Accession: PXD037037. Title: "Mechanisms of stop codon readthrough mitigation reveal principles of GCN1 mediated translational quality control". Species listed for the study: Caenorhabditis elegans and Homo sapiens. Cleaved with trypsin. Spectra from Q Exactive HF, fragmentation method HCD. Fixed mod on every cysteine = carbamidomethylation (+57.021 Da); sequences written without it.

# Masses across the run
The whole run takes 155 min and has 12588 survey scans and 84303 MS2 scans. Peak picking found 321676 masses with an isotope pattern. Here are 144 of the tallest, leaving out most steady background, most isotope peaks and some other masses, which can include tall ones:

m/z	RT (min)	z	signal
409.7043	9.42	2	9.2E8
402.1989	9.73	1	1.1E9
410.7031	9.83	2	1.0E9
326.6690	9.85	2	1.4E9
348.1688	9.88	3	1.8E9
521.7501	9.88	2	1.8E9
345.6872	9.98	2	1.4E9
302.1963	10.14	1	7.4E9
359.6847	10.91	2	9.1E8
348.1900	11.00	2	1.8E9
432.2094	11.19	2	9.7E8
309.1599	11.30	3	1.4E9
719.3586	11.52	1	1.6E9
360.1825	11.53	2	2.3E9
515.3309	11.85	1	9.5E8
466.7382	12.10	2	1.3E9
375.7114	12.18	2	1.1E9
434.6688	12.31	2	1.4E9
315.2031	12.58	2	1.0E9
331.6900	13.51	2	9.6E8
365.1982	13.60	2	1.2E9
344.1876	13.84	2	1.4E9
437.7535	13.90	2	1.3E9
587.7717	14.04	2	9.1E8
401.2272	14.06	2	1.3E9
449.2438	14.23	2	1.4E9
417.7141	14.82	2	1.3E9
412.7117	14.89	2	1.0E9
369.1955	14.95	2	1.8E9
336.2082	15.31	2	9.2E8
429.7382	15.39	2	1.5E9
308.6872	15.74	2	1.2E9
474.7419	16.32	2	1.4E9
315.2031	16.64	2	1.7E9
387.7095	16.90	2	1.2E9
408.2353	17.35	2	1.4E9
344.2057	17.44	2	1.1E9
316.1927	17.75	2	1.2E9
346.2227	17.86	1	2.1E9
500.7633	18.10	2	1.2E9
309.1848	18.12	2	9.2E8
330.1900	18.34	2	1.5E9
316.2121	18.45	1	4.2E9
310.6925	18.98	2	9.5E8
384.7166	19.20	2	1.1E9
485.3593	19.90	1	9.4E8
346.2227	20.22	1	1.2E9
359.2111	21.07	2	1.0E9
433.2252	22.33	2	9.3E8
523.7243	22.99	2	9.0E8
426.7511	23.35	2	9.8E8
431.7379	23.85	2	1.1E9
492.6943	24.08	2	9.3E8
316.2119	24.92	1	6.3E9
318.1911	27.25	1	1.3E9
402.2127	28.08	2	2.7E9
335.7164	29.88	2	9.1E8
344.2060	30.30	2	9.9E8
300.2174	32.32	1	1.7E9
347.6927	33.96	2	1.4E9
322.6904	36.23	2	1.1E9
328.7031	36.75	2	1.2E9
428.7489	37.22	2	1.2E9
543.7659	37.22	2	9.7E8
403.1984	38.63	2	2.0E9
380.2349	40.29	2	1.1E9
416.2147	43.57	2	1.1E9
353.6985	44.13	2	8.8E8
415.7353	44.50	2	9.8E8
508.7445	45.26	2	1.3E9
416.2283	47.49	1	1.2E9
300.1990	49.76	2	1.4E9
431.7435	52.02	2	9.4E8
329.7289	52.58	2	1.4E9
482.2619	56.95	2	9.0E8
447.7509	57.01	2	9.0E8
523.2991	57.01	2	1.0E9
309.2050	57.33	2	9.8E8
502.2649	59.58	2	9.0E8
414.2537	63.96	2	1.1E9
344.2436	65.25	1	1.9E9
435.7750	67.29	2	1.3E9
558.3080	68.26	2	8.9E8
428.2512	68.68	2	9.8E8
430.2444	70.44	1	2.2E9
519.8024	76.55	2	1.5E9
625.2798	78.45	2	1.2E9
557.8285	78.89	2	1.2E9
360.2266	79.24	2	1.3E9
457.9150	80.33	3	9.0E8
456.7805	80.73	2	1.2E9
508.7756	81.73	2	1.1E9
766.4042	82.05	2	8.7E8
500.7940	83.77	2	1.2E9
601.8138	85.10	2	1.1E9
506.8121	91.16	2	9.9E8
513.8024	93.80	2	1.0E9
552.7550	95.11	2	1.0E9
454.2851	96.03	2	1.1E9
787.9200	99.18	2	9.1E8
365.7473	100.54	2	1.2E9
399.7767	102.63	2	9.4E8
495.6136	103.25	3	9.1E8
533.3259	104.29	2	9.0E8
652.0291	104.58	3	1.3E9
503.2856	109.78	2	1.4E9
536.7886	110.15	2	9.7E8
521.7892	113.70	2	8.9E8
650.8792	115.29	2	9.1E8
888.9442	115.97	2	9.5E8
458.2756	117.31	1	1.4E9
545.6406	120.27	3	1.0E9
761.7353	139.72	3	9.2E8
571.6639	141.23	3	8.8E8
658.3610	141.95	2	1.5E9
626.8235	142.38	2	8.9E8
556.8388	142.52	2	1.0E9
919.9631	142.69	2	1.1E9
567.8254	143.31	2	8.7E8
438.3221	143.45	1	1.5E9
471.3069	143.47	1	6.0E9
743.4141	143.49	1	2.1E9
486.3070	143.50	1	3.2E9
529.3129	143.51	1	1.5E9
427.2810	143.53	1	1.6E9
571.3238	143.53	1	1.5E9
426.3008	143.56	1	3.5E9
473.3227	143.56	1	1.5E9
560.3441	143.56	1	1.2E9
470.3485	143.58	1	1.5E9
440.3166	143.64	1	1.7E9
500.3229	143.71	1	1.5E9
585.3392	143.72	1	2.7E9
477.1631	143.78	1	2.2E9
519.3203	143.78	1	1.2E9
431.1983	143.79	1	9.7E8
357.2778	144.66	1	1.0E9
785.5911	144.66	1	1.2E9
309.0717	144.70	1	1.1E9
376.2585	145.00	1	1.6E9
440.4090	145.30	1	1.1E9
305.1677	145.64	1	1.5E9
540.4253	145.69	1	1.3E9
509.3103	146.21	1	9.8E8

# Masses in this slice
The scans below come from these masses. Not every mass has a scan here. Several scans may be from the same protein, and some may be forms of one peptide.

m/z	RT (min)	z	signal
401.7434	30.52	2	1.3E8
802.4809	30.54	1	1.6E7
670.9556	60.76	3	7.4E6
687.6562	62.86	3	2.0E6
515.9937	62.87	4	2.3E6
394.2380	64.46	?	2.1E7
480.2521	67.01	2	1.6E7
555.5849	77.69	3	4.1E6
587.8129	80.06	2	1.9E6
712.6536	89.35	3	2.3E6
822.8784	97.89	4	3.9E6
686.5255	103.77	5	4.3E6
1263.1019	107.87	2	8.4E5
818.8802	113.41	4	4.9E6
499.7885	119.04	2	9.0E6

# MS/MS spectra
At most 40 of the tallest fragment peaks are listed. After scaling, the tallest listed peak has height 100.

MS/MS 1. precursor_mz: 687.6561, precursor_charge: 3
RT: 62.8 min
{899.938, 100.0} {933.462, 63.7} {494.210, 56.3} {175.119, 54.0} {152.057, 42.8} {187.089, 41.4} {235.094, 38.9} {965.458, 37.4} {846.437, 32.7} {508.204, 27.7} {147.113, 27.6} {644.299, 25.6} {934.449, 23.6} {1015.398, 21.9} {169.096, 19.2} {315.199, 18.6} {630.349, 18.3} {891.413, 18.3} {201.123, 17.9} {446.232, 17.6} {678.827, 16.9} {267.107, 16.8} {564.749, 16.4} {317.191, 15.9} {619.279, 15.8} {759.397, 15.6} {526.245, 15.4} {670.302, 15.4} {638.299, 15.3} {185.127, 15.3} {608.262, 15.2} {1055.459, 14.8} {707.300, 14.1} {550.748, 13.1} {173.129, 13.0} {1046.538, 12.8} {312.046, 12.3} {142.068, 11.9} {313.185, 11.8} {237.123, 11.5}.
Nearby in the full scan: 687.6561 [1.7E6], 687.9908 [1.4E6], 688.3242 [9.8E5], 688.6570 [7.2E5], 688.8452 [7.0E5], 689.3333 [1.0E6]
Annotation: 175.12 -> y1+ | 317.19 -> y3+ | 446.23 -> y4+ | 630.35 -> y6+ | 759.40 -> y7+ | 846.44 -> y8+ | 933.46 -> y9+ | 1046.54 -> y10+ | 899.94 -> y16++ | 965.46 -> y17++ | 1015.40 -> b8+ | 508.20 -> b8++ | 564.75 -> b9++ | 608.26 -> b10++ | 891.41 -> y16-NH3++ | 707.30 -> b12-H2O++ | 235.09 -> a2+ | 173.13 -> internal LS-CO | 185.13 -> internal AL | 201.12 -> internal LS | 267.11 -> internal EH
Candidate: MMSNEREHLSSEALEAAR
Reliability: 99%
Other possibilities: n/a
Protein: Large ribosomal subunit protein uL16 (rpl-10L, Q09533)

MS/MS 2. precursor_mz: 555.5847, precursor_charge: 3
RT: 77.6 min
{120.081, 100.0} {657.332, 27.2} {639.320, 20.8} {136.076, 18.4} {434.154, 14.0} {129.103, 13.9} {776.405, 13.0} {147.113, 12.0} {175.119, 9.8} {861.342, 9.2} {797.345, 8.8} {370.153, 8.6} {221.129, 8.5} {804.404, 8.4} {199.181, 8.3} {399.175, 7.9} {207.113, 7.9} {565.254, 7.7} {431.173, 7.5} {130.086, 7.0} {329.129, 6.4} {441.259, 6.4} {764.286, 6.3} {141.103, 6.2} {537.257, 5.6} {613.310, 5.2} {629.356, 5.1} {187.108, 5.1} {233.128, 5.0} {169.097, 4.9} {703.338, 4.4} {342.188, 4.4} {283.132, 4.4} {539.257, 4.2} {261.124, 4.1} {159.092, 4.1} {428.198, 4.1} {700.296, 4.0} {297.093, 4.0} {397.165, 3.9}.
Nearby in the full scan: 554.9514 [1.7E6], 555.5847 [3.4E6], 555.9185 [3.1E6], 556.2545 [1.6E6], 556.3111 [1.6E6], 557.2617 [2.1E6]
Annotation: 297.09 -> y2+ | 434.15 -> y3+ | 764.29 -> y6+ | 861.34 -> y7+ | 431.17 -> y7++ | 342.19 -> b3+ | 441.26 -> b4+ | 221.13 -> b4++ | 657.33 -> b6+ | 804.40 -> b7+ | 370.15 -> y3-CH4SO+ | 797.35 -> y7-CH4SO+ | 399.18 -> y7-CH4SO++ | 539.26 -> b5-NH3+ | 639.32 -> b6-H2O+ | 776.41 -> a7+ | 141.10 -> internal PA-CO | 169.10 -> internal PA | 329.13 -> internal PAC | 397.17 -> internal CVH | 428.20 -> internal PACV | 565.25 -> internal PACVH | 120.08 -> immonium F
Candidate: RANVDTFPACVHM[Oxidation]M
Reliability: 65%
Other possibilities: RANVDTFPACVHMM[Oxidation] (30%)
The fragments leave the site open.
Protein: Large ribosomal subunit protein uL16 (rpl-10L, Q09533)

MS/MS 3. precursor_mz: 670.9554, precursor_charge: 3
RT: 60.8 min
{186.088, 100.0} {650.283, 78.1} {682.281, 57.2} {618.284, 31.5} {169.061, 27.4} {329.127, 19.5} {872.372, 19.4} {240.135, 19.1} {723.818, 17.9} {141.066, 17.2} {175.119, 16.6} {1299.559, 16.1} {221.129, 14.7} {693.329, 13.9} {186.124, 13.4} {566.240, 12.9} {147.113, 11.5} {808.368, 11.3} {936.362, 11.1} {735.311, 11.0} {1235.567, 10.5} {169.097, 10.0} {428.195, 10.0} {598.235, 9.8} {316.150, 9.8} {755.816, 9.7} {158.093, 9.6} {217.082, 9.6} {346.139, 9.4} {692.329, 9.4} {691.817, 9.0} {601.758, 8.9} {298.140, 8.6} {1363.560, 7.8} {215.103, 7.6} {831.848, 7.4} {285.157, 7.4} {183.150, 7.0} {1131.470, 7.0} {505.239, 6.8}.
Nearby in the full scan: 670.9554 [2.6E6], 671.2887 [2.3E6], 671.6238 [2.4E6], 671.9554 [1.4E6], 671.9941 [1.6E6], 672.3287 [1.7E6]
Annotation: 175.12 -> y1+ | 505.24 -> y4+ | 936.36 -> y7+ | 598.24 -> y9++ | 1363.56 -> y11+ | 682.28 -> y11++ | 755.82 -> y12++ | 186.09 -> b2+ | 285.16 -> b3+ | 735.31 -> y6-CH4SO+ | 872.37 -> y7-CH4SO+ | 1131.47 -> y9-CH4SO+ | 566.24 -> y9-CH4SO++ | 1299.56 -> y11-CH4SO+ | 650.28 -> y11-CH4SO++ | 723.82 -> y12-CH4SO++ | 169.06 -> b2-NH3+ | 158.09 -> a2+ | 298.14 -> internal VDT-H2O | 316.15 -> internal VDT | 329.13 -> internal PAC | 428.20 -> internal PACV
Candidate: ANVDTFPACVHM[Oxidation]M[Oxidation]SNER
Reliability: 99%
Other possibilities: n/a
Protein: Large ribosomal subunit protein uL16 (rpl-10L, Q09533)

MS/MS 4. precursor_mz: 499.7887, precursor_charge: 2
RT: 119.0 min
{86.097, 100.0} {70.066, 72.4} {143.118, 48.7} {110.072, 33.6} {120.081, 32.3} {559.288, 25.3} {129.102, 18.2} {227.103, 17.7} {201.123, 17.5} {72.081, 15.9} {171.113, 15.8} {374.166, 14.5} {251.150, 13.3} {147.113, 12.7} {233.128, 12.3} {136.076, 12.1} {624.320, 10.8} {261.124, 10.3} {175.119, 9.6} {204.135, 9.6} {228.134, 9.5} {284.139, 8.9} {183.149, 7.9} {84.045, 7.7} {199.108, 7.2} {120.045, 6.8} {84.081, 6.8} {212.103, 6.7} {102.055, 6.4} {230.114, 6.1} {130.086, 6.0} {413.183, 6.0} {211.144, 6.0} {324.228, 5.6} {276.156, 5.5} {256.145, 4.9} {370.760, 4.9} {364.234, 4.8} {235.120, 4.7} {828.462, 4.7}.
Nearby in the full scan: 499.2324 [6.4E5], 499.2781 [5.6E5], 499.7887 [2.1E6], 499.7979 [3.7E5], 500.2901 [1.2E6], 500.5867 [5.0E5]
Annotation: 147.11 -> y1+ | 276.16 -> y2+ | 559.29 -> y4+ | 828.46 -> y7+ | 171.11 -> b2+ | 228.13 -> b3+ | 129.10 -> y1-H2O+ | 130.09 -> y1-NH3+ | 143.12 -> a2+ | 256.15 -> internal PW-CO | 284.14 -> internal PW | 413.18 -> internal PWE | 70.07 -> immonium P | 72.08 -> immonium V | 84.05 -> immonium E-H2O | 84.08 -> immonium K-NH3 | 86.10 -> immonium L/I | 102.06 -> immonium E
Candidate: GLGLVPWEK
Reliability: 99%
Other possibilities: n/a
Protein: PQ-loop repeat-containing protein 1 (CELE_T19A6.1, G5EE99)

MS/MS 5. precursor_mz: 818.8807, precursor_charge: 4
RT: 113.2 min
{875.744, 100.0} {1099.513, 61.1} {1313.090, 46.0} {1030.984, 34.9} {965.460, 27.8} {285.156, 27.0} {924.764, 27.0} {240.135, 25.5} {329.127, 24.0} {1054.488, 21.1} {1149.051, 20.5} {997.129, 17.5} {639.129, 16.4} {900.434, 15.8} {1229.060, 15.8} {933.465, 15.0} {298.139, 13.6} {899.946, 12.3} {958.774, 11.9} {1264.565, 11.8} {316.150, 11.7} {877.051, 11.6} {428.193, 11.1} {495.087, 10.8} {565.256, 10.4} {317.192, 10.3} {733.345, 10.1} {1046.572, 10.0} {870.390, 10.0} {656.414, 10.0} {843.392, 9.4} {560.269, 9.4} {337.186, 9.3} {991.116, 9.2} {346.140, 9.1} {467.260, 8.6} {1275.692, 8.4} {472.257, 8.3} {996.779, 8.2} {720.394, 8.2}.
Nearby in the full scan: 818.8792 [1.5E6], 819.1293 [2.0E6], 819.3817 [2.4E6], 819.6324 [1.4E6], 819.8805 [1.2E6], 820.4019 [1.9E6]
Relative to scan 1, the neutral mass is about 1211.55 Da heavier. The peaks in common include that scan's y3+, y9+, y16++ and y17++.
Annotation: 317.19 -> y3+ | 933.47 -> y9+ | 899.95 -> y16++ | 965.46 -> y17++ | 1030.98 -> y18++ | 1099.51 -> y19++ | 733.35 -> y19+++ | 1149.05 -> y20++ | 1229.06 -> y21++ | 1264.57 -> y22++ | 843.39 -> y22+++ | 1313.09 -> y23++ | 875.74 -> y23+++ | 924.76 -> y24+++ | 996.78 -> y26+++ | 285.16 -> b3+ | 298.14 -> internal VDT-H2O | 316.15 -> internal VDT | 329.13 -> internal PAC | 565.26 -> internal PACVH
Candidate: ANVDTFPACVHMMSNEREHLSSEALEAAR
Reliability: 90%
Other possibilities: n/a
Protein: Large ribosomal subunit protein uL16 (rpl-10L, Q09533)

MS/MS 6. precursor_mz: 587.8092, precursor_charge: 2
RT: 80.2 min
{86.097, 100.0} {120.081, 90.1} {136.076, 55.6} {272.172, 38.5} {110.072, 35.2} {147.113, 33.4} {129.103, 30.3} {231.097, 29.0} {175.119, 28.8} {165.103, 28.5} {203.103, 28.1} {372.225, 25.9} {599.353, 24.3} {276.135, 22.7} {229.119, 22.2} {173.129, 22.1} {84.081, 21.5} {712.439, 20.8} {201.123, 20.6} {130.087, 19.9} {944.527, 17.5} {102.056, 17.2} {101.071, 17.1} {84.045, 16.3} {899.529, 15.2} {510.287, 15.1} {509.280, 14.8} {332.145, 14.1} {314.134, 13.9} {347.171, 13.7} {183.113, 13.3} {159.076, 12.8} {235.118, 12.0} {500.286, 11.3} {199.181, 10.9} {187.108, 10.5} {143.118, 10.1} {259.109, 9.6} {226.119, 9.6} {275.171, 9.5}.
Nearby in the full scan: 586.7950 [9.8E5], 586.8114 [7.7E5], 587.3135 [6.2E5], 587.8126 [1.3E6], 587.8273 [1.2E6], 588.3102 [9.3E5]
Annotation: 175.12 -> y1+ | 272.17 -> y2+ | 500.29 -> y4+ | 599.35 -> y5+ | 712.44 -> y6+ | 944.53 -> y8+ | 231.10 -> b2+ | 332.15 -> b3+ | 314.13 -> b3-H2O+ | 203.10 -> a2+ | 84.05 -> immonium E-H2O | 86.10 -> immonium L/I | 102.06 -> immonium E
Candidate: TETMIVVEPR
Reliability: 99%
Other possibilities: n/a
Protein: PQ-loop repeat-containing protein 1 (CELE_T19A6.1, G5EE99)

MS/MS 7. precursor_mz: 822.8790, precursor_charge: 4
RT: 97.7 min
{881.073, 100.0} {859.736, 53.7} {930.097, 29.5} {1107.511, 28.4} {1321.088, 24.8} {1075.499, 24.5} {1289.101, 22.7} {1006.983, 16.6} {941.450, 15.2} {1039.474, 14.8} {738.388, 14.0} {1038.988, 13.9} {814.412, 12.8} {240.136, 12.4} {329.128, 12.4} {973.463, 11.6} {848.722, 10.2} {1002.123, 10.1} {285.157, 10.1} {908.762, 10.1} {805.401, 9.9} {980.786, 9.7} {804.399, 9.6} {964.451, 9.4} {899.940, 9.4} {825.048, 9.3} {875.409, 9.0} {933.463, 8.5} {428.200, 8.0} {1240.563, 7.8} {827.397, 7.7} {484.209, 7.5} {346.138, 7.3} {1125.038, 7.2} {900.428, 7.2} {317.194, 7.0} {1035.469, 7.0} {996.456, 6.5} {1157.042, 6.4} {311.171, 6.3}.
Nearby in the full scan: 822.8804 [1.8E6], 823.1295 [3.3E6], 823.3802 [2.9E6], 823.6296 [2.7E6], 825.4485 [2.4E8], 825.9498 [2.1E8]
Compared with scan 5, the neutral mass is about 15.99 Da heavier. Recurring here: that scan's b3+, y3+, y9+ and y16++. Moved by the same mass, divided by the ion's charge: scan 5's y17++ to 973.46, y18++ to 1038.99, y19++ to 1107.51, y20++ to 1157.04, y22+++ to 848.72.
Annotation: 317.19 -> y3+ | 933.46 -> y9+ | 899.94 -> y16++ | 973.46 -> y17++ | 1038.99 -> y18++ | 1107.51 -> y19++ | 1157.04 -> y20++ | 825.05 -> y21+++ | 848.72 -> y22+++ | 1321.09 -> y23++ | 881.07 -> y23+++ | 930.10 -> y24+++ | 1002.12 -> y26+++ | 285.16 -> b3+ | 1075.50 -> b10+ | 964.45 -> y17-H2O++ | 1006.98 -> y18-CH4SO++ | 1125.04 -> y20-CH4SO++ | 1289.10 -> y23-CH4SO++ | 484.21 -> b5-NH3+ | 329.13 -> internal PAC | 428.20 -> internal PACV
Candidate: ANVDTFPACVHMM[Oxidation]SNEREHLSSEALEAAR
Reliability: 80%
Other possibilities: ANVDTFPACVHM[Oxidation]MSNEREHLSSEALEAAR (5%)
The fragments leave the site open.
Protein: Large ribosomal subunit protein uL16 (rpl-10L, Q09533)

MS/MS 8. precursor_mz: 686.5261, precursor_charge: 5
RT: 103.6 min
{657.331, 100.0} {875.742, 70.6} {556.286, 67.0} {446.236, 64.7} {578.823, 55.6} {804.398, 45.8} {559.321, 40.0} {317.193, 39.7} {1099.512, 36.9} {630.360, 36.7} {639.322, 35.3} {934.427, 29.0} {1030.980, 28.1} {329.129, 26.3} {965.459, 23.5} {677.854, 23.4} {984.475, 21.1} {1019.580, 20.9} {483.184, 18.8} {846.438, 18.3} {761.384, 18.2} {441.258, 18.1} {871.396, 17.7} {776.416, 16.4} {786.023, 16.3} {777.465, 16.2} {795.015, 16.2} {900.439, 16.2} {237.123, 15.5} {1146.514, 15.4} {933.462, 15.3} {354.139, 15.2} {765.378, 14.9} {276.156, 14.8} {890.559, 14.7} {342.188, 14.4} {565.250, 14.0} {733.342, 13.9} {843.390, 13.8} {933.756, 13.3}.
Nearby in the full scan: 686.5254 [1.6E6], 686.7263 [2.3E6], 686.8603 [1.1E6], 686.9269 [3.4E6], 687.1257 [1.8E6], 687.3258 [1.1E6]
Against scan 5, the neutral mass is about 156.10 Da heavier. Shared peaks include scan 5's y3+, y9+, y17++, y18++, y19++, y19+++, y22+++ and y23+++. Moved by the same mass: that scan's b3+ to 441.26 (b4+ here).
Annotation: 317.19 -> y3+ | 446.24 -> y4+ | 559.32 -> y5+ | 630.36 -> y6+ | 846.44 -> y8+ | 933.46 -> y9+ | 965.46 -> y17++ | 1030.98 -> y18++ | 1099.51 -> y19++ | 733.34 -> y19+++ | 843.39 -> y22+++ | 875.74 -> y23+++ | 342.19 -> b3+ | 441.26 -> b4+ | 556.29 -> b5+ | 657.33 -> b6+ | 804.40 -> b7+ | 795.02 -> b20+++ | 933.76 -> b24+++ | 639.32 -> b6-H2O+ | 329.13 -> internal PAC
Candidate: RANVDTFPACVHMMSNEREHLSSEALEAAR
Reliability: 99%
Other possibilities: n/a
Protein: Large ribosomal subunit protein uL16 (rpl-10L, Q09533)

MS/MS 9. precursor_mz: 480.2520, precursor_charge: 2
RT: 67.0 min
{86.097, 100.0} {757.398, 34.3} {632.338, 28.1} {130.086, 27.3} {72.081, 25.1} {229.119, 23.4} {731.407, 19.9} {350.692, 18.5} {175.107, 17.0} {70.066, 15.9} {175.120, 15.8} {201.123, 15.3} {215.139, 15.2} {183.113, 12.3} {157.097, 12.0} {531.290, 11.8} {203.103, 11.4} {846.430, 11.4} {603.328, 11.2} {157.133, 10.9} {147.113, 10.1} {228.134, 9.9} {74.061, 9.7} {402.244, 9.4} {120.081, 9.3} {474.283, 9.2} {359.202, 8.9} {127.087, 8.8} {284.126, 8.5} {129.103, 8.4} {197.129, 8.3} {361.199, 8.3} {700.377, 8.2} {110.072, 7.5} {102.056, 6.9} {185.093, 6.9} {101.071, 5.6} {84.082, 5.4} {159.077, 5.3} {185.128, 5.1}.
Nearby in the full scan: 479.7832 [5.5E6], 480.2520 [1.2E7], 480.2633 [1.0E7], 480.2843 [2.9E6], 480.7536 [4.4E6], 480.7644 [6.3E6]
Annotation: 175.12 -> y1+ | 361.20 -> y2+ | 474.28 -> y3+ | 603.33 -> y4+ | 700.38 -> y5+ | 350.69 -> y5++ | 757.40 -> y6+ | 203.10 -> b2+ | 185.09 -> b2-H2O+ | 74.06 -> a1+ | 175.11 -> a2+ | 159.08 -> internal TG | 284.13 -> internal GPE | 70.07 -> immonium P | 86.10 -> immonium L/I | 102.06 -> immonium E
Candidate: TTGPEIWR
Reliability: 99%
Other possibilities: n/a
Protein: Cysteine synthase 1 (cysl-1, Q93244) (or a close relative)
Probably co-isolated: LDVTELNR, charge 2, m/z 480.26; its peaks: 229.12 -> b2+ | 402.24 -> y3+ | 531.29 -> y4+ | 632.34 -> y5+ | 731.41 -> y6+ | 846.43 -> y7+

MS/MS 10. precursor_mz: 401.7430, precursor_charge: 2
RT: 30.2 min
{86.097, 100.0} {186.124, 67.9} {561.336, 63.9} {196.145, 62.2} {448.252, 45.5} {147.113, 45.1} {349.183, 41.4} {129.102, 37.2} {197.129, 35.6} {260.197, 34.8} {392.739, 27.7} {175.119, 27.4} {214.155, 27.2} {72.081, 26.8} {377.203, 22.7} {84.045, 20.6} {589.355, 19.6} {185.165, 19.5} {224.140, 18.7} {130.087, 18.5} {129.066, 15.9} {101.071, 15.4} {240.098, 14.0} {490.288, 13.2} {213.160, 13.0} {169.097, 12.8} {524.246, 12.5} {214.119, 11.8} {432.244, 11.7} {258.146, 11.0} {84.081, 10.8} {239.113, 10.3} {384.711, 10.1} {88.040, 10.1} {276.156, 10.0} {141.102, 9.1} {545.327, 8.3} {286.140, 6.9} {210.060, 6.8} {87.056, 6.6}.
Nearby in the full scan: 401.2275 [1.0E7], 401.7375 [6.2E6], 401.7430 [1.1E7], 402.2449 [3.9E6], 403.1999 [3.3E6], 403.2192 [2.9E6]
Annotation: 175.12 -> y1+ | 349.18 -> y3+ | 448.25 -> y4+ | 561.34 -> y5+ | 224.14 -> b2-H2O+ | 101.07 -> a1+ | 214.16 -> a2+ | 392.74 -> precursor-H2O++ | 185.17 -> internal IV-CO | 213.16 -> internal IV | 72.08 -> immonium V | 84.05 -> immonium Q-NH3 | 86.10 -> immonium L/I
Candidate: QIIVSSR
Reliability: 98%
Other possibilities: n/a
Protein: Large ribosomal subunit protein uL16 (rpl-10L, Q09533)

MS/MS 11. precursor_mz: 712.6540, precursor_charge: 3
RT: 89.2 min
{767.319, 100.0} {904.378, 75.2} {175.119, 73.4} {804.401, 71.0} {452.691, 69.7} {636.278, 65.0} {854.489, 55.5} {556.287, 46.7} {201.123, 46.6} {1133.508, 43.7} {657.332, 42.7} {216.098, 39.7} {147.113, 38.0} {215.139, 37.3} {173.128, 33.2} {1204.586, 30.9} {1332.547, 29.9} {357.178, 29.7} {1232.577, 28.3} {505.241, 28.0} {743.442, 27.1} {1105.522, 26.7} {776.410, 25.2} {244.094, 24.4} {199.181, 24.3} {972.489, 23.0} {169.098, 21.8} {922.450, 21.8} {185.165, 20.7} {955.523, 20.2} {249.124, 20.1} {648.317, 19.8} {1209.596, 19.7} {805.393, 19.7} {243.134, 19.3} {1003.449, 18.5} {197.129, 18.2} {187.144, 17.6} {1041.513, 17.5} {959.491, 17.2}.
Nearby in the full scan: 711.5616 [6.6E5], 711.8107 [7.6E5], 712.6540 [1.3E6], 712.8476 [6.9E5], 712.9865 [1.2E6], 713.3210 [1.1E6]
Annotation: none
Candidate: no confident match

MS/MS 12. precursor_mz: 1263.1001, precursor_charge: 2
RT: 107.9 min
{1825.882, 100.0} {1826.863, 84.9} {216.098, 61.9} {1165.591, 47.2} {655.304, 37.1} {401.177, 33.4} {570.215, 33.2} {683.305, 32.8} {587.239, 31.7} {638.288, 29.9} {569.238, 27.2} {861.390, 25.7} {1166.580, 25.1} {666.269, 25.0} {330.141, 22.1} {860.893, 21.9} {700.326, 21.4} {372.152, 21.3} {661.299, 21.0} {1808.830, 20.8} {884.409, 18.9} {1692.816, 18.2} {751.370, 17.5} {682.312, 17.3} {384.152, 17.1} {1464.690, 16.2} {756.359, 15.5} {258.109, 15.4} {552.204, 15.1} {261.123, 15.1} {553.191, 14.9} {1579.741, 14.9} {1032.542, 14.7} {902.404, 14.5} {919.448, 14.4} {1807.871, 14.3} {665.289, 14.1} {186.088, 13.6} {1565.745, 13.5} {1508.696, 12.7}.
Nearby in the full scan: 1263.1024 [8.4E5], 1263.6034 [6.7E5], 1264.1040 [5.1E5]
Annotation: 655.30 -> y6+ | 756.36 -> y7+ | 884.41 -> y8+ | 1165.59 -> y11+ | 1464.69 -> y14+ | 1565.75 -> y15+ | 1825.88 -> y17+ | 216.10 -> b2+ | 330.14 -> b3+ | 401.18 -> b4+ | 587.24 -> b6+ | 700.33 -> b7+ | 1807.87 -> y17-H2O+ | 1808.83 -> y17-NH3+ | 384.15 -> b4-NH3+ | 569.24 -> b6-H2O+ | 570.22 -> b6-NH3+ | 682.31 -> b7-H2O+ | 683.31 -> b7-NH3+ | 186.09 -> internal NA | 258.11 -> internal AGE | 261.12 -> internal PY | 372.15 -> internal NAGE
Candidate: NTNAGELPYTANNPAIQTHEAAID
Reliability: 90%
Other possibilities: n/a
Protein: PQ-loop repeat-containing protein 1 (CELE_T19A6.1, G5EE99)

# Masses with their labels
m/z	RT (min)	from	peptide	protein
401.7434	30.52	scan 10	QIIVSSR	rpl-10L
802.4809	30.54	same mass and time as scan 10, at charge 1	QIIVSSR	rpl-10L
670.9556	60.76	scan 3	ANVDTFPACVHM[Oxidation]M[Oxidation]SNER	rpl-10L
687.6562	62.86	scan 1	MMSNEREHLSSEALEAAR	rpl-10L
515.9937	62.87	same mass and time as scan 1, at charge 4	MMSNEREHLSSEALEAAR	rpl-10L
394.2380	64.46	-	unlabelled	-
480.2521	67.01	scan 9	TTGPEIWR	cysl-1 (or a close relative)
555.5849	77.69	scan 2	RANVDTFPACVHM[Oxidation]M (site uncertain)	rpl-10L
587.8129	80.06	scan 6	TETMIVVEPR	PQ-loop repeat-containing protein 1 (G5EE99)
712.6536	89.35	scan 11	unlabelled	-
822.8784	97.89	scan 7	ANVDTFPACVHMM[Oxidation]SNEREHLSSEALEAAR (site uncertain)	rpl-10L
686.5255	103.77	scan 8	RANVDTFPACVHMMSNEREHLSSEALEAAR	rpl-10L
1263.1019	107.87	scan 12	NTNAGELPYTANNPAIQTHEAAID	PQ-loop repeat-containing protein 1 (G5EE99)
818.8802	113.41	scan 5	ANVDTFPACVHMMSNEREHLSSEALEAAR	rpl-10L
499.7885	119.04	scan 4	GLGLVPWEK	PQ-loop repeat-containing protein 1 (G5EE99)

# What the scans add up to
- Scans 1, 2, 3, 5, 7, 8 and 10: 6 peptides of Large ribosomal subunit protein uL16 (rpl-10L, Q09533). These scans cover residues 40-69 and 163-169 of its 214 residues.
- Scans 4, 6 and 12: 3 peptides of PQ-loop repeat-containing protein 1 (CELE_T19A6.1, G5EE99). These scans cover residues 2-20 and 276-299 of its 299 residues.